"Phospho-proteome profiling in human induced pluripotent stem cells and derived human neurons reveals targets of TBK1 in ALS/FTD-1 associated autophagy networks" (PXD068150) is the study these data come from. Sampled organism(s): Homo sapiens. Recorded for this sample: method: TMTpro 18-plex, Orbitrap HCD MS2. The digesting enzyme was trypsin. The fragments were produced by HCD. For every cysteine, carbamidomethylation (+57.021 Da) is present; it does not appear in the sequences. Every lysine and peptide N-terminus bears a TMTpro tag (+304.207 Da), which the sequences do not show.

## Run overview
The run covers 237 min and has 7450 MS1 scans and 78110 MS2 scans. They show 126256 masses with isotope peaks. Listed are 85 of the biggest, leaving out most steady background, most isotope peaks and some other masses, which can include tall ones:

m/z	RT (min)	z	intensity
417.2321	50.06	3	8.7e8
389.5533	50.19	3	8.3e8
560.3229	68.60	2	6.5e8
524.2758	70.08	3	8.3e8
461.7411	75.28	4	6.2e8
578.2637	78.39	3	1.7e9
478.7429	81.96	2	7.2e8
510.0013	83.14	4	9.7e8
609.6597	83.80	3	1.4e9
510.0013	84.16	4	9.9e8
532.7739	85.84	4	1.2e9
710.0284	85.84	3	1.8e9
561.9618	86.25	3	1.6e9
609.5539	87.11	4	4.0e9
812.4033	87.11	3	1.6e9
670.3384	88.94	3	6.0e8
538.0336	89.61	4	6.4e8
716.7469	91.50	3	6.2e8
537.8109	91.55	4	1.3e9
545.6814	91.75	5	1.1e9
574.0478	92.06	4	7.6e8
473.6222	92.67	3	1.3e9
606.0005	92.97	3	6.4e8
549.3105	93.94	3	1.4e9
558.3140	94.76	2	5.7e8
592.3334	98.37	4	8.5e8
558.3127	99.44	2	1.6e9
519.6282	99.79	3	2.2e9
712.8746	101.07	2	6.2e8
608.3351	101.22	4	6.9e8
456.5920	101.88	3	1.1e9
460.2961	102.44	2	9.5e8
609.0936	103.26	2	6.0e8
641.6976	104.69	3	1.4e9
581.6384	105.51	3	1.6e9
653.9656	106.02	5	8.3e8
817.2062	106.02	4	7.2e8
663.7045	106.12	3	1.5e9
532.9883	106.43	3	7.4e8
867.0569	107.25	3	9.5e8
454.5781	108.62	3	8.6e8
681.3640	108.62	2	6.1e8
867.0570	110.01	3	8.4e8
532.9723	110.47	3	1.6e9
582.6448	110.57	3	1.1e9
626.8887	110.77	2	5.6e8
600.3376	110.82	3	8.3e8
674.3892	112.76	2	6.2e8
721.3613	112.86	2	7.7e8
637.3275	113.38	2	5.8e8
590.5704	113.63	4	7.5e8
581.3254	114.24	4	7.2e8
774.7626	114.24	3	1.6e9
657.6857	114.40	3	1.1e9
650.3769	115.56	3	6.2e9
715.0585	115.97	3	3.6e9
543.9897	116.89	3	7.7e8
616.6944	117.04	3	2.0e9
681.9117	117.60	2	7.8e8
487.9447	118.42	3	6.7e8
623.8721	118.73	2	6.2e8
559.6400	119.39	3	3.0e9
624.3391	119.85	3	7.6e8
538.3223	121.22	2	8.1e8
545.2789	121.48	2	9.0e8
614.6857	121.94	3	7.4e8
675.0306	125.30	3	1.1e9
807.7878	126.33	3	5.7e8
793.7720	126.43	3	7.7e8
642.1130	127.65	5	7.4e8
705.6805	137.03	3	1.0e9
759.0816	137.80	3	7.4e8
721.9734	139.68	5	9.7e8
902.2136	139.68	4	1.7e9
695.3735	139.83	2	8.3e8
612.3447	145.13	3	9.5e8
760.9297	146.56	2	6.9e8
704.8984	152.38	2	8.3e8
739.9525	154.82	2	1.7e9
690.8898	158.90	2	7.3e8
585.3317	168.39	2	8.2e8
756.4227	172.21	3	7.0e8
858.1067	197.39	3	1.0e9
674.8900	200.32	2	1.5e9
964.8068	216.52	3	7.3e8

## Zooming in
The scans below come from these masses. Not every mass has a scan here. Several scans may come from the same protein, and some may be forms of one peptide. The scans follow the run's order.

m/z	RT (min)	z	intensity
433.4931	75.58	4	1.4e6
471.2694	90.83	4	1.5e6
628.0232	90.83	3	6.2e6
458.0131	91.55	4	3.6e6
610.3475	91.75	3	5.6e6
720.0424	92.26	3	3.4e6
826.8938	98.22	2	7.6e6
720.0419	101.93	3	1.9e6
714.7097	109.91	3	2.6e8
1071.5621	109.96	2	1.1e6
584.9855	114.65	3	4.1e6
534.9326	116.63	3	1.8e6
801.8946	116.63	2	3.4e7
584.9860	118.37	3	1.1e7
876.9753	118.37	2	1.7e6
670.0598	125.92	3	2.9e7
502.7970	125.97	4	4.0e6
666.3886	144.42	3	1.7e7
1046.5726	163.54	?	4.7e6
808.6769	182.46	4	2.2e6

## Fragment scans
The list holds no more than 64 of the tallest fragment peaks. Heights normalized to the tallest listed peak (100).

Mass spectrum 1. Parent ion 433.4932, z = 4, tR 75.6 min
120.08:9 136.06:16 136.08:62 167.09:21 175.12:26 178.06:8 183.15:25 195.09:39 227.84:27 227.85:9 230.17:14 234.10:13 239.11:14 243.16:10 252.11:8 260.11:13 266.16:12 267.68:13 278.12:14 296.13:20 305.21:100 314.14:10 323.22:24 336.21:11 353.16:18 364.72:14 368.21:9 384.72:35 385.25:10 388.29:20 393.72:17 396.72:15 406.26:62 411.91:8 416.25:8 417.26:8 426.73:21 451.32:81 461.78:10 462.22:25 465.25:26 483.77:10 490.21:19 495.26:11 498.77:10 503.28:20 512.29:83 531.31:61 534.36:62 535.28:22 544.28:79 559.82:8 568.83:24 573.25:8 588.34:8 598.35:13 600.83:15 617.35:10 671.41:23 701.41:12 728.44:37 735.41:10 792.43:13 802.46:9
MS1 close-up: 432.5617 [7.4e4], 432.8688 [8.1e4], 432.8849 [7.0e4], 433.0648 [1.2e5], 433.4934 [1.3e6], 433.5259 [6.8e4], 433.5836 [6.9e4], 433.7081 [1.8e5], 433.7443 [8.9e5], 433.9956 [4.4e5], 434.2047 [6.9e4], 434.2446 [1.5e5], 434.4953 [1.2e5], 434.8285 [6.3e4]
Candidate: EPLGTHGHM(ox)K [very high, 99%]
Protein: Pre-rRNA-processing protein TSR1 homolog (TSR1, Q2NL82)
Fragment annotation:
120.08 9 none
136.06 16 none
136.08 62 none
167.09 21 none
175.12 26 none
178.06 8 none
183.15 25 none
195.09 39 none
227.84 27 none
227.85 9 none
230.17 14 none
234.10 13 none
239.11 14 none
243.16 10 none
252.11 8 none
260.11 13 none
266.16 12 none
267.68 13 none
278.12 14 GTH-H2O internal
296.13 20 GTH internal
305.21 100 intact tag
314.14 10 none
323.22 24 none
336.21 11 y3-CH4SO++
353.16 18 GTHG internal
364.72 14 y4-CH4SO++
368.21 9 y3++
384.72 35 none
385.25 10 none
388.29 20 none
393.72 17 none
396.72 15 y4++
406.26 62 a1
411.91 8 none
416.25 8 none
417.26 8 none
426.73 21 none
451.32 81 y1
461.78 10 none
462.22 25 none
465.25 26 y5++
483.77 10 none
490.21 19 none
495.26 11 none
498.77 10 b7++
503.28 20 none
512.29 83 y7-CH4SO++
531.31 61 b2
534.36 62 y2-CH4SO
535.28 22 y7-H2O++
544.28 79 y7++
559.82 8 none
568.83 24 y8-CH4SO++
573.25 8 none
588.34 8 none
598.35 13 y2
600.83 15 y8++
617.35 10 none
671.41 23 y3-CH4SO
701.41 12 b4
728.44 37 y4-CH4SO
735.41 10 y3
792.43 13 y4
802.46 9 b5

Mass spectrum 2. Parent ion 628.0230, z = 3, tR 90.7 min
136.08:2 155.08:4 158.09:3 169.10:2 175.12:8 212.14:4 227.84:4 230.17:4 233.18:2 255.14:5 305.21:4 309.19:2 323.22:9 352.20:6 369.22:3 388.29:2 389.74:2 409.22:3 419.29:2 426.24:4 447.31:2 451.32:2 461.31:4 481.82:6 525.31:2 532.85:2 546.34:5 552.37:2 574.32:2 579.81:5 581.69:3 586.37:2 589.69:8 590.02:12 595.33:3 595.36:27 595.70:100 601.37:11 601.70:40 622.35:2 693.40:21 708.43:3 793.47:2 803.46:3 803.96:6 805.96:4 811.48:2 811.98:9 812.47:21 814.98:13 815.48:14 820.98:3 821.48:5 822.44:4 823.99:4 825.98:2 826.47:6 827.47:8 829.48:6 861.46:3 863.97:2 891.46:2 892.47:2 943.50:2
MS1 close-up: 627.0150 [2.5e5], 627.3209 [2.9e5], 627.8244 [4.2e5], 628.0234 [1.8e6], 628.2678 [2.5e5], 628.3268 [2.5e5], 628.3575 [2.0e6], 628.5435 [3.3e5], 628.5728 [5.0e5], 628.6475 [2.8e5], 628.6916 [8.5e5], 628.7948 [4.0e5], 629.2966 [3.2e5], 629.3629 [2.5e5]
Candidate: RKS(ph)EPAVGPPR [very high, 99%]
Protein: Isoform 9 of Sorbin and SH3 domain-containing protein 2 (SORBS2, O94875-9) (or a close relative)
Fragment annotation:
136.08 2 none
155.08 4 none
158.09 3 y1-NH3
169.10 2 none
175.12 8 y1
212.14 4 none
227.84 4 none
230.17 4 none
233.18 2 none
255.14 5 y2-NH3
305.21 4 intact tag
309.19 2 none
323.22 9 none
352.20 6 y3-NH3
369.22 3 y3
388.29 2 none
389.74 2 none
409.22 3 y4-NH3
419.29 2 none
426.24 4 y4
447.31 2 b2++
451.32 2 none
461.31 4 b1
481.82 6 b3-H3PO4++
525.31 2 y5
532.85 2 none
546.34 5 b4-H3PO4++
552.37 2 none
574.32 2 none
579.81 5 none
581.69 3 none
586.37 2 none
589.69 8 none
590.02 12 none
595.33 3 b4++
595.36 27 precursor-H3PO4+++
595.70 100 none
601.37 11 none
601.70 40 none
622.35 2 none
693.40 21 y7
708.43 3 b8-H3PO4++
793.47 2 none
803.46 3 none
803.96 6 none
805.96 4 none
811.48 2 none
811.98 9 none
812.47 21 none
814.98 13 none
815.48 14 none
820.98 3 none
821.48 5 none
822.44 4 y8
823.99 4 none
825.98 2 none
826.47 6 none
827.47 8 none
829.48 6 none
861.46 3 none
863.97 2 none
891.46 2 y9-H3PO4
892.47 2 y9-H3PO4 iso1
943.50 2 none

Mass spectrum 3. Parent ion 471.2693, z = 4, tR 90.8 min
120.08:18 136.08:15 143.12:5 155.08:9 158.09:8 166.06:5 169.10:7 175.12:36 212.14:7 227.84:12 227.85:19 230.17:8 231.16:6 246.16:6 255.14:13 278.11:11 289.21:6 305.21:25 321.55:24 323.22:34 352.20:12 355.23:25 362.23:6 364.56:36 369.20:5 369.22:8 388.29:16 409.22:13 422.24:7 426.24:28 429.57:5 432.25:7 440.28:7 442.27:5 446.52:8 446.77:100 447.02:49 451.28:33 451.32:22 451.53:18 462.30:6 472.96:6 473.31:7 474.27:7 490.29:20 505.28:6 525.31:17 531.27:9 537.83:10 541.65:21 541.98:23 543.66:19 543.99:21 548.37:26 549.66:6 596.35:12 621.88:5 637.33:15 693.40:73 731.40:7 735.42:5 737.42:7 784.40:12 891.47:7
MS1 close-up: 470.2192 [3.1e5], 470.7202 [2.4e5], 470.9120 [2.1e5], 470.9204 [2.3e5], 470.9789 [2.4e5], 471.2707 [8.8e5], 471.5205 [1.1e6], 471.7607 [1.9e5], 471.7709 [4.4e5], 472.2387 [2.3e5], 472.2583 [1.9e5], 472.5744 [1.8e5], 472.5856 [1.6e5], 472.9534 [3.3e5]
The same neutral mass as scan 2, at another charge and at about the same time. The peaks in common include scan 2's y1, y3, y4, y5 and y7.
Candidate: RKS(ph)EPAVGPPR [very high, 99%]
Protein: Isoform 9 of Sorbin and SH3 domain-containing protein 2 (SORBS2, O94875-9) (or a close relative)
Fragment annotation:
120.08 18 none
136.08 15 none
143.12 5 none
155.08 9 none
158.09 8 y1-NH3
166.06 5 none
169.10 7 none
175.12 36 y1
212.14 7 none
227.84 12 none
227.85 19 none
230.17 8 none
231.16 6 b1++
246.16 6 none
255.14 13 y2-NH3
278.11 11 none
289.21 6 none
305.21 25 intact tag
321.55 24 none
323.22 34 none
352.20 12 y3-NH3
355.23 25 none
362.23 6 none
364.56 36 none
369.20 5 none
369.22 8 y3
388.29 16 none
409.22 13 y4-NH3
422.24 7 PAVGP internal
426.24 28 y4
429.57 5 b5+++
432.25 7 none
440.28 7 none
442.27 5 none
446.52 8 none
446.77 100 precursor-H3PO4++++
447.02 49 precursor-H3PO4++++ iso1
451.28 33 none
451.32 22 none
451.53 18 none
462.30 6 none
472.96 6 none
473.31 7 none
474.27 7 none
490.29 20 none
505.28 6 b8+++
525.31 17 y5
531.27 9 none
537.83 10 none
541.65 21 none
541.98 23 none
543.66 19 none
543.99 21 none
548.37 26 none
549.66 6 none
596.35 12 y6
621.88 5 none
637.33 15 none
693.40 73 y7
731.40 7 none
735.42 5 none
737.42 7 none
784.40 12 none
891.47 7 y9-H3PO4

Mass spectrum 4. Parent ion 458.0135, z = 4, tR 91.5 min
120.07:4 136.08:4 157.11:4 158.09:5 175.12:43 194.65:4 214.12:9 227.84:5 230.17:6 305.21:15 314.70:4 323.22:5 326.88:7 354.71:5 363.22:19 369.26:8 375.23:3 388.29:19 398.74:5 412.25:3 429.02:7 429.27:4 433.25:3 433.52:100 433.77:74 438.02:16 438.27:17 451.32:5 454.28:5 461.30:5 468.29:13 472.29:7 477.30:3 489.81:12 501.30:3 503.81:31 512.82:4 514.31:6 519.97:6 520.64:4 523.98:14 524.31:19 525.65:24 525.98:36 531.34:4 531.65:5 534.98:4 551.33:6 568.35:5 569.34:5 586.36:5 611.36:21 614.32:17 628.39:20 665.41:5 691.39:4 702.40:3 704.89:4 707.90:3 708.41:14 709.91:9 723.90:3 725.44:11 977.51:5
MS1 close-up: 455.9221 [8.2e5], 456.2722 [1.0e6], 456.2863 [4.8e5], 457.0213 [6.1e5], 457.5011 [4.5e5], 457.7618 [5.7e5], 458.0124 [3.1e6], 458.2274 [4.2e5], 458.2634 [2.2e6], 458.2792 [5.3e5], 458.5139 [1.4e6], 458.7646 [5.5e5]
Candidate: KES(ph)APPSLRR [very high, 99%]
Protein: Histone deacetylase 7 (HDAC7, Q8WUI4)
Fragment annotation:
120.07 4 none
136.08 4 none
157.11 4 y1-H2O
158.09 5 y1-NH3
175.12 43 y1
194.65 4 none
214.12 9 none
227.84 5 none
230.17 6 none
305.21 15 intact tag
314.70 4 y5++
323.22 5 none
326.88 7 none
354.71 5 y6-NH3++
363.22 19 y6++
369.26 8 b1++
375.23 3 none
388.29 19 none
398.74 5 y7++
412.25 3 none
429.02 7 none
429.27 4 none
433.25 3 y8-H3PO4++
433.52 100 precursor-H3PO4++++
433.77 74 precursor-H3PO4++++ iso1
438.02 16 none
438.27 17 none
451.32 5 none
454.28 5 PSLR internal
461.30 5 none
468.29 13 b3-H3PO4++
472.29 7 none
477.30 3 none
489.81 12 none
501.30 3 none
503.81 31 b4-H3PO4++
512.82 4 none
514.31 6 y4-NH3
519.97 6 none
520.64 4 none
523.98 14 none
524.31 19 none
525.65 24 none
525.98 36 none
531.34 4 y4
531.65 5 none
534.98 4 none
551.33 6 PPSLR internal
568.35 5 none
569.34 5 none
586.36 5 none
611.36 21 y5-NH3
614.32 17 none
628.39 20 y5
665.41 5 none
691.39 4 none
702.40 3 none
704.89 4 none
707.90 3 none
708.41 14 y6-NH3
709.91 9 none
723.90 3 none
725.44 11 y6
977.51 5 none

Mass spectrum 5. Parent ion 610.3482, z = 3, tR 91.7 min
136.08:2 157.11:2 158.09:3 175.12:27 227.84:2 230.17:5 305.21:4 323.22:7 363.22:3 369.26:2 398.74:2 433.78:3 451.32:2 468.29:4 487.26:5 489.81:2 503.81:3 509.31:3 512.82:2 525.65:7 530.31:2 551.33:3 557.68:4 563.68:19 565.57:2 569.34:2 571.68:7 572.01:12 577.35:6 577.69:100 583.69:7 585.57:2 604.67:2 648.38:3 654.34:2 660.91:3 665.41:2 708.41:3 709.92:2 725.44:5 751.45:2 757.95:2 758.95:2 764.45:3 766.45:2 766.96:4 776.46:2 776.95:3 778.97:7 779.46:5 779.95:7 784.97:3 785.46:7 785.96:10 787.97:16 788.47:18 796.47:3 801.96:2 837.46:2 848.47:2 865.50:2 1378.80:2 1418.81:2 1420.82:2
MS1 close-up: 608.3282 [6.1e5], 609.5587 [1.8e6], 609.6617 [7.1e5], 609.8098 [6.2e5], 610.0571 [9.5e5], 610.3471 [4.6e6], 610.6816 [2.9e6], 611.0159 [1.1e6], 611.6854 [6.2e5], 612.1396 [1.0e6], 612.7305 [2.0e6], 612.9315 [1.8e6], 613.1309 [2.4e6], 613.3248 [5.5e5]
Same neutral mass as scan 4, in a different charge state and at about the same time. Shared peaks include scan 4's b1++, y1, y6, y6++ and y7++.
Candidate: KES(ph)APPSLRR [very high, 99%]
Protein: Histone deacetylase 7 (HDAC7, Q8WUI4)
Fragment annotation:
136.08 2 none
157.11 2 y1-H2O
158.09 3 y1-NH3
175.12 27 y1
227.84 2 none
230.17 5 none
305.21 4 intact tag
323.22 7 none
363.22 3 y6++
369.26 2 b1++
398.74 2 y7++
433.78 3 b2++
451.32 2 none
468.29 4 b3-H3PO4++
487.26 5 none
489.81 2 none
503.81 3 b4-H3PO4++
509.31 3 none
512.82 2 none
525.65 7 none
530.31 2 none
551.33 3 PPSLR internal
557.68 4 none
563.68 19 none
565.57 2 none
569.34 2 none
571.68 7 none
572.01 12 none
577.35 6 none
577.69 100 precursor-H3PO4+++
583.69 7 none
585.57 2 none
604.67 2 precursor-NH3+++
648.38 3 none
654.34 2 none
660.91 3 none
665.41 2 none
708.41 3 y6-NH3
709.92 2 none
725.44 5 y6
751.45 2 none
757.95 2 none
758.95 2 none
764.45 3 none
766.45 2 none
766.96 4 none
776.46 2 none
776.95 3 none
778.97 7 b9-H3PO4++
779.46 5 y7-NH3
779.95 7 none
784.97 3 none
785.46 7 none
785.96 10 none
787.97 16 none
788.47 18 none
796.47 3 y7
801.96 2 none
837.46 2 none
848.47 2 none
865.50 2 y8-H3PO4
1378.80 2 none
1418.81 2 none
1420.82 2 none

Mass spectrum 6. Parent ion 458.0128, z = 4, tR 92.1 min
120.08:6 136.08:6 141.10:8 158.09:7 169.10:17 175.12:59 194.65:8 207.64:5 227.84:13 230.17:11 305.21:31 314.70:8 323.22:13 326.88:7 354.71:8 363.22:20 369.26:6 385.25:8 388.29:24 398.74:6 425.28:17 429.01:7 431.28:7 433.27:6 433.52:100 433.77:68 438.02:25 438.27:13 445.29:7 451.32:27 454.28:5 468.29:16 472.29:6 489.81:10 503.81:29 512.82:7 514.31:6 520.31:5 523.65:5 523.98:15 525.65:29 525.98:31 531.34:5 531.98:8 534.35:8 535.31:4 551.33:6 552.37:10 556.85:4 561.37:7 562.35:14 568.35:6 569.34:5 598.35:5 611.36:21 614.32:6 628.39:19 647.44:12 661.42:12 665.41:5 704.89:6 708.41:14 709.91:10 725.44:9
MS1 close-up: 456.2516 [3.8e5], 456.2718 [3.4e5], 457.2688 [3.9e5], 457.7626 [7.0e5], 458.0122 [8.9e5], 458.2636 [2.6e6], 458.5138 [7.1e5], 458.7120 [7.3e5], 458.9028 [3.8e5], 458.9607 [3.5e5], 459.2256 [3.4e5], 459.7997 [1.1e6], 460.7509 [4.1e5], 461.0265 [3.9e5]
Same neutral mass as scan 5, in a different charge state and at about the same time. Shared peaks include that scan's b1++, y1, y6, y6++ and y7++.
Candidate: KES(ph)APPSLRR [very high, 99%]
Protein: Histone deacetylase 7 (HDAC7, Q8WUI4)
Fragment annotation:
120.08 6 none
136.08 6 none
141.10 8 none
158.09 7 y1-NH3
169.10 17 none
175.12 59 y1
194.65 8 none
207.64 5 none
227.84 13 none
230.17 11 none
305.21 31 intact tag
314.70 8 y5++
323.22 13 none
326.88 7 none
354.71 8 y6-NH3++
363.22 20 y6++
369.26 6 b1++
385.25 8 none
388.29 24 none
398.74 6 y7++
425.28 17 none
429.01 7 none
431.28 7 none
433.27 6 none
433.52 100 precursor-H3PO4++++
433.77 68 precursor-H3PO4++++ iso1
438.02 25 none
438.27 13 none
445.29 7 none
451.32 27 none
454.28 5 PSLR internal
468.29 16 b3-H3PO4++
472.29 6 none
489.81 10 none
503.81 29 b4-H3PO4++
512.82 7 none
514.31 6 y4-NH3
520.31 5 none
523.65 5 none
523.98 15 none
525.65 29 none
525.98 31 none
531.34 5 y4
531.98 8 none
534.35 8 none
535.31 4 none
551.33 6 PPSLR internal
552.37 10 none
556.85 4 none
561.37 7 none
562.35 14 none
568.35 6 none
569.34 5 none
598.35 5 none
611.36 21 y5-NH3
614.32 6 none
628.39 19 y5
647.44 12 none
661.42 12 none
665.41 5 none
704.89 6 none
708.41 14 y6-NH3
709.91 10 none
725.44 9 y6

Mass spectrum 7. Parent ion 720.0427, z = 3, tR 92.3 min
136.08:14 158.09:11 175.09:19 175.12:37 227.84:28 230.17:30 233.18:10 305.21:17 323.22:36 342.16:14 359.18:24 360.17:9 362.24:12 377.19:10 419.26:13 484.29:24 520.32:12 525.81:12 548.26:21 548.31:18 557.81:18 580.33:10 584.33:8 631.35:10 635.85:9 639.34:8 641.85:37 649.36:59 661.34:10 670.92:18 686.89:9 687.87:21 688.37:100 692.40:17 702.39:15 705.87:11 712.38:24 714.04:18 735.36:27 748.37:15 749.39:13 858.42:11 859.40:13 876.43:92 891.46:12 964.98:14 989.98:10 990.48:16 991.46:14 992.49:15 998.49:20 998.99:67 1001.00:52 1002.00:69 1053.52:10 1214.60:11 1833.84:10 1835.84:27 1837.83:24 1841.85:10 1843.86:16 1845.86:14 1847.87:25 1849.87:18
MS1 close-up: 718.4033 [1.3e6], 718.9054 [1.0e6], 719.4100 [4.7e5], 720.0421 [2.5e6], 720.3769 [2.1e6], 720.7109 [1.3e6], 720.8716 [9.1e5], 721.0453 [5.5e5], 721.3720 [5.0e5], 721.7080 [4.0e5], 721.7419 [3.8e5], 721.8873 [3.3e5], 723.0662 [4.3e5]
Candidate: NNSDKDQSLGNW(ox)R [high, 90%]
Protein: Lamin-B2 (LMNB2, Q03252)
Fragment annotation:
136.08 14 none
158.09 11 y1-NH3
175.09 19 none
175.12 37 y1
227.84 28 none
230.17 30 none
233.18 10 none
305.21 17 intact tag
323.22 36 none
342.16 14 none
359.18 24 y2-H2O
360.17 9 y2-NH3
362.24 12 none
377.19 10 y2
419.26 13 b1
484.29 24 none
520.32 12 none
525.81 12 none
548.26 21 y4
548.31 18 none
557.81 18 none
580.33 10 none
584.33 8 b5++
631.35 10 none
635.85 9 none
639.34 8 none
641.85 37 b6++
649.36 59 none
661.34 10 y5
670.92 18 none
686.89 9 none
687.87 21 none
688.37 100 none
692.40 17 none
702.39 15 none
705.87 11 b7++
712.38 24 y9++
714.04 18 precursor-H2O+++
735.36 27 b4
748.37 15 y6
749.39 13 b8++
858.42 11 y7-H2O
859.40 13 y7-NH3
876.43 92 y7
891.46 12 b11++
964.98 14 none
989.98 10 none
990.48 16 none
991.46 14 y8
992.49 15 none
998.49 20 none
998.99 67 none
1001.00 52 none
1002.00 69 none
1053.52 10 none
1214.60 11 none
1833.84 10 none
1835.84 27 none
1837.83 24 none
1841.85 10 none
1843.86 16 none
1845.86 14 none
1847.87 25 none
1849.87 18 none

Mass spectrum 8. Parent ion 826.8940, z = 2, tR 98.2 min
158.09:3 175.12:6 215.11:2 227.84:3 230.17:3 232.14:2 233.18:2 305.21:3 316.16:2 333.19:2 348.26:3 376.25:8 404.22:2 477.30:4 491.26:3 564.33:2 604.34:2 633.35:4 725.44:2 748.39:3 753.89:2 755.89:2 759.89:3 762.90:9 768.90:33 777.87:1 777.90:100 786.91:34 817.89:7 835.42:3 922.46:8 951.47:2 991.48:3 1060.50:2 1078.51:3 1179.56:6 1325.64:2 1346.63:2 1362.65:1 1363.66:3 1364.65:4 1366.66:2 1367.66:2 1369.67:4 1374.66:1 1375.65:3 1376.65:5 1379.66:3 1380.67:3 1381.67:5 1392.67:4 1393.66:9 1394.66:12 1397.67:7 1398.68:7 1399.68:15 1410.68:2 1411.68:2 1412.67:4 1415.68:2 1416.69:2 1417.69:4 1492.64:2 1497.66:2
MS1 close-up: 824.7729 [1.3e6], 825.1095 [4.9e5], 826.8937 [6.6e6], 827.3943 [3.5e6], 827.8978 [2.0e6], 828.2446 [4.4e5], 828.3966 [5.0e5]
Candidate: ATSS(ph)SSGSLSATGR [very high, 98%]
Protein: Lamin-B2 (LMNB2, Q03252)
Fragment annotation:
158.09 3 y1-NH3
175.12 6 y1
215.11 2 y2-NH3
227.84 3 none
230.17 3 none
232.14 2 y2
233.18 2 none
305.21 3 intact tag
316.16 2 y3-NH3
333.19 2 y3
348.26 3 a1
376.25 8 b1
404.22 2 y4
477.30 4 b2
491.26 3 y5
564.33 2 b3
604.34 2 y6
633.35 4 b4-H3PO4
725.44 2 none
748.39 3 y8
753.89 2 none
755.89 2 none
759.89 3 none
762.90 9 none
768.90 33 none
777.87 1 none
777.90 100 precursor-H3PO4++
786.91 34 none
817.89 7 precursor-H2O++
835.42 3 y9
922.46 8 y10
951.47 2 b8-H3PO4
991.48 3 y11-H3PO4
1060.50 2 none
1078.51 3 y12-H3PO4
1179.56 6 y13-H3PO4
1325.64 2 none
1346.63 2 none
1362.65 1 none
1363.66 3 none
1364.65 4 none
1366.66 2 none
1367.66 2 none
1369.67 4 none
1374.66 1 none
1375.65 3 none
1376.65 5 none
1379.66 3 none
1380.67 3 none
1381.67 5 none
1392.67 4 none
1393.66 9 none
1394.66 12 none
1397.67 7 none
1398.68 7 none
1399.68 15 none
1410.68 2 none
1411.68 2 none
1412.67 4 none
1415.68 2 none
1416.69 2 none
1417.69 4 none
1492.64 2 none
1497.66 2 none

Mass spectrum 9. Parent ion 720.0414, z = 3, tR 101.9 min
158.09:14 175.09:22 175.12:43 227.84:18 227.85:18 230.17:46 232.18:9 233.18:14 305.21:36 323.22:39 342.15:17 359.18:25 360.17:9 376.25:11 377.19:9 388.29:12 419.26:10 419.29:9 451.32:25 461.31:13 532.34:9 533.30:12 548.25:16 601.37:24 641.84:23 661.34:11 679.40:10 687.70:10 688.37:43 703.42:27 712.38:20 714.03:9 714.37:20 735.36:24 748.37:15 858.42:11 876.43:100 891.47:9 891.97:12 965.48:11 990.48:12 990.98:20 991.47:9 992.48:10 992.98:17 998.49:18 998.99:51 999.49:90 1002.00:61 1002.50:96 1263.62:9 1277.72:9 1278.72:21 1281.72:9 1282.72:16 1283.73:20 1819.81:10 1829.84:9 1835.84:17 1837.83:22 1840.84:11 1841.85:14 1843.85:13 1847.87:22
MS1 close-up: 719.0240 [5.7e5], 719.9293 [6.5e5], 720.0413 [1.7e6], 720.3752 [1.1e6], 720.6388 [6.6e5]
The same precursor as scan 7, but 10 min later. Shared peaks include that scan's b11++, y1, y2, y4, y5, y6, y7 and y9++.
Candidate: NNSDKDQSLGNW(ox)R [high, 90%]
Protein: Lamin-B2 (LMNB2, Q03252)
Fragment annotation:
158.09 14 y1-NH3
175.09 22 none
175.12 43 y1
227.84 18 none
227.85 18 none
230.17 46 none
232.18 9 none
233.18 14 none
305.21 36 intact tag
323.22 39 none
342.15 17 none
359.18 25 y2-H2O
360.17 9 y2-NH3
376.25 11 none
377.19 9 y2
388.29 12 none
419.26 10 b1
419.29 9 none
451.32 25 none
461.31 13 none
532.34 9 none
533.30 12 b2
548.25 16 y4
601.37 24 none
641.84 23 b6++
661.34 11 y5
679.40 10 none
687.70 10 none
688.37 43 none
703.42 27 none
712.38 20 y9++
714.03 9 precursor-H2O+++
714.37 20 precursor-NH3+++
735.36 24 b4
748.37 15 y6
858.42 11 y7-H2O
876.43 100 y7
891.47 9 b11++
891.97 12 b11++ iso1
965.48 11 none
990.48 12 none
990.98 20 none
991.47 9 none
992.48 10 none
992.98 17 none
998.49 18 none
998.99 51 none
999.49 90 none
1002.00 61 none
1002.50 96 none
1263.62 9 none
1277.72 9 none
1278.72 21 none
1281.72 9 none
1282.72 16 none
1283.73 20 none
1819.81 10 none
1829.84 9 none
1835.84 17 none
1837.83 22 none
1840.84 11 none
1841.85 14 none
1843.85 13 none
1847.87 22 none

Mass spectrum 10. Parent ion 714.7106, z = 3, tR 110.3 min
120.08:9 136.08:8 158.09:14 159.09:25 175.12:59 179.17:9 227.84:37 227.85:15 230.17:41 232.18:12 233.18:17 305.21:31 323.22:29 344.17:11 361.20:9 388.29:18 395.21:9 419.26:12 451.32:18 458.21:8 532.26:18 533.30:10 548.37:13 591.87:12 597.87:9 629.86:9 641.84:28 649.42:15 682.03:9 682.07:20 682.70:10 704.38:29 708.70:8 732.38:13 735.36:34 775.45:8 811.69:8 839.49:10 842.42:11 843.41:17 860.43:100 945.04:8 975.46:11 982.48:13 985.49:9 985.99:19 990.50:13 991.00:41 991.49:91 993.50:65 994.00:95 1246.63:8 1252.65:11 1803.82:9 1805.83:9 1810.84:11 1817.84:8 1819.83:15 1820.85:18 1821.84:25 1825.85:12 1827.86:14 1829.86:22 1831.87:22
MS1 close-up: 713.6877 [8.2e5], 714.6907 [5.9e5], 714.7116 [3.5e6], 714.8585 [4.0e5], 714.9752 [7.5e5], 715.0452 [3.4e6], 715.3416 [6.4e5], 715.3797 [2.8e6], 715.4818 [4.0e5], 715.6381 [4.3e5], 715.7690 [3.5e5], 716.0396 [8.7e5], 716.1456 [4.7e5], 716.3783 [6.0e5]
Compared with scan 9, this peptide measures about 15.99 Da lighter. The peaks in common include that scan's b1, b2, b4, b6++ and y1. Moved by the same mass, divided by the ion's charge: that scan's y2 to 361.20, y4 to 532.26, y6 to 732.38, y7 to 860.43, y9++ to 704.38.
Candidate: NNSDKDQSLGNWR [very high, 99%]
Protein: Lamin-B2 (LMNB2, Q03252)
Fragment annotation:
120.08 9 none
136.08 8 none
158.09 14 y1-NH3
159.09 25 imm W
175.12 59 y1
179.17 9 none
227.84 37 none
227.85 15 none
230.17 41 none
232.18 12 none
233.18 17 none
305.21 31 intact tag
323.22 29 none
344.17 11 y2-NH3
361.20 9 y2
388.29 18 none
395.21 9 none
419.26 12 b1
451.32 18 none
458.21 8 y3-NH3
532.26 18 y4
533.30 10 b2
548.37 13 none
591.87 12 none
597.87 9 none
629.86 9 none
641.84 28 b6++
649.42 15 none
682.03 9 none
682.07 20 none
682.70 10 none
704.38 29 y9++
708.70 8 precursor-H2O+++
732.38 13 y6
735.36 34 b4
775.45 8 none
811.69 8 none
839.49 10 none
842.42 11 y7-H2O
843.41 17 y7-NH3
860.43 100 y7
945.04 8 none
975.46 11 y8
982.48 13 none
985.49 9 none
985.99 19 none
990.50 13 none
991.00 41 none
991.49 91 none
993.50 65 none
994.00 95 none
1246.63 8 none
1252.65 11 none
1803.82 9 none
1805.83 9 none
1810.84 11 none
1817.84 8 none
1819.83 15 none
1820.85 18 none
1821.84 25 none
1825.85 12 none
1827.86 14 none
1829.86 22 none
1831.87 22 none

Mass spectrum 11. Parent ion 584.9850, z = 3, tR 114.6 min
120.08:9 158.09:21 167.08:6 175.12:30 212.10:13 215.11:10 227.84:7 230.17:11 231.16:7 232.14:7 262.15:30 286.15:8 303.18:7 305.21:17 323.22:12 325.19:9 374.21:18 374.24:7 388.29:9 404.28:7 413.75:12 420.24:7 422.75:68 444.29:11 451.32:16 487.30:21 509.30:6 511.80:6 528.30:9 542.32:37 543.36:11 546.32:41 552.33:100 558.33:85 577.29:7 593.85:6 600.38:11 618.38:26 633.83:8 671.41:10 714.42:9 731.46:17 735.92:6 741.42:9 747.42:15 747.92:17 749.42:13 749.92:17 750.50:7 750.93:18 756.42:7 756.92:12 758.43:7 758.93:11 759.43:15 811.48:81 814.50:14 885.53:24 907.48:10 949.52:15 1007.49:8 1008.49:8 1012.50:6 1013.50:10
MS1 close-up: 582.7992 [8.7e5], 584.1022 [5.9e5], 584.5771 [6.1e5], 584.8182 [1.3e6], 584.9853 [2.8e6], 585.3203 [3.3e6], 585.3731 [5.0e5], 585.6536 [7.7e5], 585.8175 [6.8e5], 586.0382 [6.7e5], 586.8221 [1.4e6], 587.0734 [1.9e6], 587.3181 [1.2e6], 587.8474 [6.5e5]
Candidate: RVQSS(ph)PNLLAAGR [high, 90%]; or RVQS(ph)SPNLLAAGR [very low, 10%]
Protein: Isoform 9 of Sorbin and SH3 domain-containing protein 2 (SORBS2, O94875-9) (or a close relative)
Fragment annotation (top candidate):
120.08 9 none
158.09 21 y1-NH3
167.08 6 none
175.12 30 y1
212.10 13 PN internal
215.11 10 y2-NH3
227.84 7 none
230.17 11 none
231.16 7 b1++
232.14 7 y2
262.15 30 none
286.15 8 y3-NH3
303.18 7 y3
305.21 17 intact tag
323.22 12 none
325.19 9 PNL internal
374.21 18 y4
374.24 7 none
388.29 9 none
404.28 7 none
413.75 12 none
420.24 7 none
422.75 68 b5-H3PO4++
444.29 11 none
451.32 16 none
487.30 21 y5
509.30 6 PNLLA internal
511.80 6 none
528.30 9 b7-H3PO4++
542.32 37 none
543.36 11 b2-NH3
546.32 41 none
552.33 100 precursor-H3PO4+++
558.33 85 none
577.29 7 b7++
593.85 6 none
600.38 11 y6
618.38 26 none
633.83 8 b8++
671.41 10 b3-NH3
714.42 9 y7
731.46 17 none
735.92 6 none
741.42 9 none
747.42 15 none
747.92 17 none
749.42 13 none
749.92 17 none
750.50 7 none
750.93 18 none
756.42 7 none
756.92 12 none
758.43 7 none
758.93 11 none
759.43 15 none
811.48 81 y8
814.50 14 none
885.53 24 none
907.48 10 none
949.52 15 none
1007.49 8 none
1008.49 8 none
1012.50 6 none
1013.50 10 none

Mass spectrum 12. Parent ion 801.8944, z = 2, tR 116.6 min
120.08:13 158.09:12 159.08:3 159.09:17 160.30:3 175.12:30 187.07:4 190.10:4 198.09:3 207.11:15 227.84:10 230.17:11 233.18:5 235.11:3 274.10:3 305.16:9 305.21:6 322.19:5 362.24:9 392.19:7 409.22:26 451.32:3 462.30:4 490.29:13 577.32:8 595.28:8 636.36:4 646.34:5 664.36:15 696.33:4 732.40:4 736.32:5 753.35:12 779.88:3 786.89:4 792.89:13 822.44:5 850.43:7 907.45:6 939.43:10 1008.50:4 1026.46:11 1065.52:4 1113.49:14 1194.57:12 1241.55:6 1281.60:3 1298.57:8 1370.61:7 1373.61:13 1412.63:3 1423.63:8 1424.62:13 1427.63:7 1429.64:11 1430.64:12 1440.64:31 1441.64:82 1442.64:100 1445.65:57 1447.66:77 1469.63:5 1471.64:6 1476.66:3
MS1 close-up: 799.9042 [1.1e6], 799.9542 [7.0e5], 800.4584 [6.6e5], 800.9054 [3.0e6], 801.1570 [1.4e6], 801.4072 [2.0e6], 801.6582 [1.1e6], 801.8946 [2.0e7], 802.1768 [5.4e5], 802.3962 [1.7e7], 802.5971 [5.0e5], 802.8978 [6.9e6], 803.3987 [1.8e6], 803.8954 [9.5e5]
Candidate: GQSSWGTGESFR [very high, 99%]
Protein: Lamin-B2 (LMNB2, Q03252)
Fragment annotation:
120.08 13 imm F
158.09 12 y1-NH3
159.08 3 none
159.09 17 imm W
160.30 3 none
175.12 30 y1
187.07 4 none
190.10 4 none
198.09 3 none
207.11 15 none
227.84 10 none
230.17 11 none
233.18 5 none
235.11 3 none
274.10 3 GES internal
305.16 9 y2-NH3
305.21 6 intact tag
322.19 5 y2
362.24 9 b1
392.19 7 y3-NH3
409.22 26 y3
451.32 3 none
462.30 4 a2
490.29 13 b2
577.32 8 b3
595.28 8 y5
636.36 4 a4
646.34 5 b4-H2O
664.36 15 b4
696.33 4 y6
732.40 4 none
736.32 5 y7-NH3
753.35 12 y7
779.88 3 none
786.89 4 none
792.89 13 precursor-H2O++
822.44 5 a5
850.43 7 b5
907.45 6 b6
939.43 10 y8
1008.50 4 b7
1026.46 11 y9
1065.52 4 b8
1113.49 14 y10
1194.57 12 b9
1241.55 6 y11
1281.60 3 b10
1298.57 8 none
1370.61 7 none
1373.61 13 none
1412.63 3 none
1423.63 8 none
1424.62 13 none
1427.63 7 none
1429.64 11 none
1430.64 12 none
1440.64 31 none
1441.64 82 none
1442.64 100 none
1445.65 57 none
1447.66 77 none
1469.63 5 none
1471.64 6 none
1476.66 3 none

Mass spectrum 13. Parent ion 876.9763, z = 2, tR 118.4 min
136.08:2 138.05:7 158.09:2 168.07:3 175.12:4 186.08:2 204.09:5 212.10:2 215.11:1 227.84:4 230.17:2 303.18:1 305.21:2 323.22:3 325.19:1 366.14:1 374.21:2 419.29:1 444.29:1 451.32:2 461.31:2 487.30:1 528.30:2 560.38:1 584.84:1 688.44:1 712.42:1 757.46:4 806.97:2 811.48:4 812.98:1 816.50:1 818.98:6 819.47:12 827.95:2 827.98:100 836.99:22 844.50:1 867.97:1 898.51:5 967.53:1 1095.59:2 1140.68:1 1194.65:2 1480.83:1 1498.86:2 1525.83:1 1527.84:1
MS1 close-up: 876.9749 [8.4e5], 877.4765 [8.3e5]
Same neutral mass as scan 11, at another charge, but 4 min later. A modification may sit on another residue here, which would move the fragments between the two sites. Shared peaks include scan 11's y1, y3, y4, y5 and y8.
Candidate: RVQS(ph)SPNLLAAGR [high, 95%]
Protein: Isoform 9 of Sorbin and SH3 domain-containing protein 2 (SORBS2, O94875-9) (or a close relative)
Fragment annotation:
136.08 2 none
138.05 7 none
158.09 2 y1-NH3
168.07 3 none
175.12 4 y1
186.08 2 none
204.09 5 none
212.10 2 PN internal
215.11 1 y2-NH3
227.84 4 none
230.17 2 none
303.18 1 y3
305.21 2 intact tag
323.22 3 none
325.19 1 PNL internal
366.14 1 none
374.21 2 y4
419.29 1 none
444.29 1 none
451.32 2 none
461.31 2 b1
487.30 1 y5
528.30 2 b7-H3PO4++
560.38 1 b2
584.84 1 b8-H3PO4++
688.44 1 b3
712.42 1 b11-H3PO4++
757.46 4 b4-H3PO4
806.97 2 none
811.48 4 y8
812.98 1 none
816.50 1 none
818.98 6 none
819.47 12 none
827.95 2 none
827.98 100 precursor-H3PO4++
836.99 22 none
844.50 1 b5-H3PO4
867.97 1 precursor-H2O++
898.51 5 y9
967.53 1 y10-H3PO4
1095.59 2 y11-H3PO4
1140.68 1 none
1194.65 2 y12-H3PO4
1480.83 1 none
1498.86 2 none
1525.83 1 none
1527.84 1 none

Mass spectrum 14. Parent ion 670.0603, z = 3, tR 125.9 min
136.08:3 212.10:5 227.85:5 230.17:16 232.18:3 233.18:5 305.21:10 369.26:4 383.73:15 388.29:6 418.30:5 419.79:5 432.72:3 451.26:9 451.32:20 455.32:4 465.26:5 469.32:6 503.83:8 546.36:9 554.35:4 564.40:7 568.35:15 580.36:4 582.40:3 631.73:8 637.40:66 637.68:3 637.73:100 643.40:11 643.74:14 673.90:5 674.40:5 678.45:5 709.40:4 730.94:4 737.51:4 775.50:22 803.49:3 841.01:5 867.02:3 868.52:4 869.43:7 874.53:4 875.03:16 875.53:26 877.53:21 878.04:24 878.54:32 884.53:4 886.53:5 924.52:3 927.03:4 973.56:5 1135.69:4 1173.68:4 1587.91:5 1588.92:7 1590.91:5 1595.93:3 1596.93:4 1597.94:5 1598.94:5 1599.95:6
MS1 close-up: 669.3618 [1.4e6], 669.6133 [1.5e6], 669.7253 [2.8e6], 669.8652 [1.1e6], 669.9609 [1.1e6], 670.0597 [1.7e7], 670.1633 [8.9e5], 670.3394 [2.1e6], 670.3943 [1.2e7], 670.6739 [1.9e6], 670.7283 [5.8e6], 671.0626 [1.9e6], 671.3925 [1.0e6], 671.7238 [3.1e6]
Candidate: KTVS(ph)EPNLK [very high, 99%]
Protein: Histone deacetylase 7 (HDAC7, Q8WUI4)
Fragment annotation:
136.08 3 none
212.10 5 none
227.85 5 none
230.17 16 none
232.18 3 none
233.18 5 none
305.21 10 intact tag
369.26 4 b1++
383.73 15 none
388.29 6 none
418.30 5 none
419.79 5 b2++
432.72 3 none
451.26 9 none
451.32 20 y1
455.32 4 none
465.26 5 none
469.32 6 b3++
503.83 8 b4-H3PO4++
546.36 9 none
554.35 4 none
564.40 7 y2
568.35 15 b5-H3PO4++
580.36 4 none
582.40 3 none
631.73 8 none
637.40 66 precursor-H3PO4+++
637.68 3 none
637.73 100 precursor-H3PO4+++ iso1
643.40 11 none
643.74 14 none
673.90 5 b7-H3PO4++
674.40 5 b7-H3PO4++ iso1
678.45 5 y3
709.40 4 none
730.94 4 none
737.51 4 b1
775.50 22 y4
803.49 3 none
841.01 5 none
867.02 3 none
868.52 4 none
869.43 7 none
874.53 4 none
875.03 16 none
875.53 26 none
877.53 21 none
878.04 24 none
878.54 32 none
884.53 4 none
886.53 5 y5-H2O
924.52 3 none
927.03 4 none
973.56 5 y6-H3PO4
1135.69 4 b5-H3PO4
1173.68 4 y8-H3PO4
1587.91 5 none
1588.92 7 none
1590.91 5 none
1595.93 3 none
1596.93 4 none
1597.94 5 none
1598.94 5 none
1599.95 6 none

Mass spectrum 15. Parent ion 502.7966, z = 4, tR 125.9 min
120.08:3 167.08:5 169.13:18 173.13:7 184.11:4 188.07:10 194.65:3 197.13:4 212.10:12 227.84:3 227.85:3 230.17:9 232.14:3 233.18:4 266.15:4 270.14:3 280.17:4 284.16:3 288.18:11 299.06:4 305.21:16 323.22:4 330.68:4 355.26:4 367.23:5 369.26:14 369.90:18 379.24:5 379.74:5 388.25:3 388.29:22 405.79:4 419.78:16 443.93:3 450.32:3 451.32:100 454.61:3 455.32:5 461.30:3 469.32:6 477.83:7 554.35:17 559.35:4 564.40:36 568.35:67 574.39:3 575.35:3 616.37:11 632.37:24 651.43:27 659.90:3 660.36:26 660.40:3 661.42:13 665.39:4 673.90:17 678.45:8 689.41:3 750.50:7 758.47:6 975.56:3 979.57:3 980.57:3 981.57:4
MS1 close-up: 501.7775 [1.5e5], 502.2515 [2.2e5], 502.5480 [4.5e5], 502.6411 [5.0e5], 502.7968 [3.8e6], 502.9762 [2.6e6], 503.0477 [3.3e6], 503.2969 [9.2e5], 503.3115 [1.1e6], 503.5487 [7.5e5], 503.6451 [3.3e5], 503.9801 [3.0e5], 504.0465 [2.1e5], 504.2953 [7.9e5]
Same neutral mass as scan 14, in a different charge state and at about the same time. Recurring here: scan 14's b1++, b2++, b3++, y1, y2 and y3.
Candidate: KTVS(ph)EPNLK [very high, 99%]
Protein: Histone deacetylase 7 (HDAC7, Q8WUI4)
Fragment annotation:
120.08 3 none
167.08 5 none
169.13 18 none
173.13 7 none
184.11 4 PN-CO internal
188.07 10 none
194.65 3 none
197.13 4 none
212.10 12 PN internal
227.84 3 none
227.85 3 none
230.17 9 none
232.14 3 none
233.18 4 none
266.15 4 none
270.14 3 none
280.17 4 none
284.16 3 none
288.18 11 none
299.06 4 none
305.21 16 intact tag
323.22 4 none
330.68 4 none
355.26 4 none
367.23 5 none
369.26 14 b1++
369.90 18 none
379.24 5 none
379.74 5 y4-NH3++
388.25 3 y4++
388.29 22 none
405.79 4 none
419.78 16 b2++
443.93 3 none
450.32 3 none
451.32 100 y1
454.61 3 none
455.32 5 none
461.30 3 none
469.32 6 b3++
477.83 7 none
554.35 17 none
559.35 4 none
564.40 36 y2
568.35 67 b5-H3PO4++
574.39 3 none
575.35 3 none
616.37 11 none
632.37 24 none
651.43 27 none
659.90 3 none
660.36 26 none
660.40 3 none
661.42 13 y3-NH3
665.39 4 none
673.90 17 b7-H3PO4++
678.45 8 y3
689.41 3 none
750.50 7 none
758.47 6 y4-NH3
975.56 3 none
979.57 3 none
980.57 3 none
981.57 4 none

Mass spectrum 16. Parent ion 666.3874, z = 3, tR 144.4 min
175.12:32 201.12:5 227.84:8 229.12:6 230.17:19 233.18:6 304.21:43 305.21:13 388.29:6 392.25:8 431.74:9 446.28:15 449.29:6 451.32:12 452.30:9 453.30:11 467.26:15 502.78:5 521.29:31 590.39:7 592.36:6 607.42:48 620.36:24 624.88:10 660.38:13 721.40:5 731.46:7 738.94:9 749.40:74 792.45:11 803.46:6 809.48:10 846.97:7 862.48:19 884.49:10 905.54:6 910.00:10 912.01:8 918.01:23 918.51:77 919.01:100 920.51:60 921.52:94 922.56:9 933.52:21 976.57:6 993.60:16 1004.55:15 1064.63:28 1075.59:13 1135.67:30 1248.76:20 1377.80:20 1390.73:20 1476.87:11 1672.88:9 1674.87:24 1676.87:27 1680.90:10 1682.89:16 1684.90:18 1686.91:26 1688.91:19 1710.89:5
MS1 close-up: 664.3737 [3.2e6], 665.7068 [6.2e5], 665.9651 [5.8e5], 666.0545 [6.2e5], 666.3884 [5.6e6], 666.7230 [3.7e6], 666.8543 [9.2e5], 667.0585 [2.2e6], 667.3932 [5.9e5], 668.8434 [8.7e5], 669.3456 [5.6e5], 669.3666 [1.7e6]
Candidate: SEVELAAALSDKR [very high, 99%]
Protein: Lamin-B2 (LMNB2, Q03252)
Fragment annotation:
175.12 32 y1
201.12 5 LS internal
227.84 8 none
229.12 6 EV internal
230.17 19 none
233.18 6 none
304.21 43 y2++
305.21 13 intact tag
388.29 6 none
392.25 8 b1
431.74 9 none
446.28 15 none
449.29 6 none
451.32 12 none
452.30 9 none
453.30 11 none
467.26 15 none
502.78 5 none
521.29 31 b2
590.39 7 y2-NH3
592.36 6 a3
607.42 48 y2
620.36 24 b3
624.88 10 y9++
660.38 13 precursor-H2O+++
721.40 5 a4
731.46 7 none
738.94 9 y11++
749.40 74 b4
792.45 11 y4-NH3
803.46 6 y12++
809.48 10 y4
846.97 7 none
862.48 19 b5
884.49 10 none
905.54 6 y5-NH3
910.00 10 none
912.01 8 none
918.01 23 none
918.51 77 none
919.01 100 none
920.51 60 none
921.52 94 none
922.56 9 y5
933.52 21 b6
976.57 6 y6-NH3
993.60 16 y6
1004.55 15 b7
1064.63 28 y7
1075.59 13 b8
1135.67 30 y8
1248.76 20 y9
1377.80 20 y10
1390.73 20 b11
1476.87 11 y11
1672.88 9 none
1674.87 24 none
1676.87 27 none
1680.90 10 none
1682.89 16 none
1684.90 18 none
1686.91 26 none
1688.91 19 none
1710.89 5 none

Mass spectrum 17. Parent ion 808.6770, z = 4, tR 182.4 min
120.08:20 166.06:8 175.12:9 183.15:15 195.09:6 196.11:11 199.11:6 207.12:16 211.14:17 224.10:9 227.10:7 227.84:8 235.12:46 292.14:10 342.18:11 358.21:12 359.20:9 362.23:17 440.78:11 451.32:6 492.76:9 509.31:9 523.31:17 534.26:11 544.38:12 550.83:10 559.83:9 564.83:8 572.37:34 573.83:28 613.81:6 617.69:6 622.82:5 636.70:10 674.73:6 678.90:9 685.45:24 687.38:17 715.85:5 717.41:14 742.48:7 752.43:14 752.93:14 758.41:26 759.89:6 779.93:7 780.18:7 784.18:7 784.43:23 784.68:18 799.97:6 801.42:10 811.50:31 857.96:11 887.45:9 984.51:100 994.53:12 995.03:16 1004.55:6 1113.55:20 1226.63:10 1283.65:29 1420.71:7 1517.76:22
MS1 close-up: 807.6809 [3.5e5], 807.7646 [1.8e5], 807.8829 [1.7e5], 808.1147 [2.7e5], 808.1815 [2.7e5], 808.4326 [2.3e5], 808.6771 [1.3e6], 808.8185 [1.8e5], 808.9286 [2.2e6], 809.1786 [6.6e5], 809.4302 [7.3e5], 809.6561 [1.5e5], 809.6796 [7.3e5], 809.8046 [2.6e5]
Candidate: GPILGS(ph)PHTPLFLPHGLEPEAGGTLPSR [very high, 98%]
Protein: Histone deacetylase 7 (HDAC7, Q8WUI4)
Fragment annotation:
120.08 20 imm F
166.06 8 none
175.12 9 y1
183.15 15 PI-CO internal
195.09 6 HG internal
196.11 11 none
199.11 6 TP internal
207.12 16 PH-CO internal
211.14 17 PI internal
224.10 9 none
227.10 7 EP internal
227.84 8 none
235.12 46 PH internal
292.14 10 PHG internal
342.18 11 y3-NH3
358.21 12 PLF internal
359.20 9 y3
362.23 17 b1
440.78 11 none
451.32 6 none
492.76 9 y10++
509.31 9 none
523.31 17 b8-H3PO4++
534.26 11 PHGLE internal
544.38 12 a3
550.83 10 none
559.83 9 none
564.83 8 none
572.37 34 b3
573.83 28 b9-H3PO4++
613.81 6 y12++
617.69 6 none
622.82 5 b9++
636.70 10 none
674.73 6 none
678.90 9 b11-H3PO4++
685.45 24 b4
687.38 17 y7
715.85 5 none
717.41 14 none
742.48 7 b5
752.43 14 b12-H3PO4++
752.93 14 b12-H3PO4++ iso1
758.41 26 y8
759.89 6 none
779.93 7 none
780.18 7 none
784.18 7 precursor-H3PO4++++
784.43 23 precursor-H3PO4++++ iso1
784.68 18 precursor-H3PO4++++ iso2
799.97 6 none
801.42 10 b12++
811.50 31 b6-H3PO4
857.96 11 b13++
887.45 9 y9
984.51 100 y10
994.53 12 y19++
995.03 16 y19++ iso1
1004.55 6 none
1113.55 20 y11
1226.63 10 y12
1283.65 29 y13
1420.71 7 y14
1517.76 22 y15

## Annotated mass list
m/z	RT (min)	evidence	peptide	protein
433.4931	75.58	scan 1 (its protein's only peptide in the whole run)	EPLGTHGHM(ox)K	TSR1 (rests on one peptide)
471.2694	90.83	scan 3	RKS(ph)EPAVGPPR	SORBS2 (or a close relative)
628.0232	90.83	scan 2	RKS(ph)EPAVGPPR	SORBS2 (or a close relative)
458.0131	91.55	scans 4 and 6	KES(ph)APPSLRR	HDAC7
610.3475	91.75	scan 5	KES(ph)APPSLRR	HDAC7
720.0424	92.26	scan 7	NNSDKDQSLGNW(ox)R	LMNB2
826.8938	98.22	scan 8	ATSS(ph)SSGSLSATGR	LMNB2
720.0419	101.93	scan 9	NNSDKDQSLGNW(ox)R	LMNB2
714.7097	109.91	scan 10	NNSDKDQSLGNWR	LMNB2
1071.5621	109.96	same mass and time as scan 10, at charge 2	NNSDKDQSLGNWR	LMNB2
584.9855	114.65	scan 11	RVQSS(ph)PNLLAAGR (site uncertain)	SORBS2 (or a close relative)
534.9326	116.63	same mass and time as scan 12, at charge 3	GQSSWGTGESFR	LMNB2
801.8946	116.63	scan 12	GQSSWGTGESFR	LMNB2
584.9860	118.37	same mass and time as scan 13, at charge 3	RVQS(ph)SPNLLAAGR	SORBS2 (or a close relative)
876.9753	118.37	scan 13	RVQS(ph)SPNLLAAGR	SORBS2 (or a close relative)
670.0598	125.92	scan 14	KTVS(ph)EPNLK	HDAC7
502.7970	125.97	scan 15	KTVS(ph)EPNLK	HDAC7
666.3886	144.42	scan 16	SEVELAAALSDKR	LMNB2
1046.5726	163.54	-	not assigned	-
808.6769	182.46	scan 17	GPILGS(ph)PHTPLFLPHGLEPEAGGTLPSR	HDAC7

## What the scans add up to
- Scans 2, 3, 11 and 13: 2 peptides of Isoform 9 of Sorbin and SH3 domain-containing protein 2 (SORBS2, O94875-9). These scans cover residues 10-22 and 328-338 of its 644 residues. Each could also come from a close relative.
- Scans 4, 5, 6, 14, 15 and 17: 3 peptides of Histone deacetylase 7 (HDAC7, Q8WUI4). These scans cover residues 152-160, 179-188 and 278-305 of its 952 residues.
- Scans 7, 8, 9, 10, 12 and 16: 4 peptides of Lamin-B2 (LMNB2, Q03252). These scans cover residues 159-171, 417-430, 490-502 and 550-561 of its 620 residues.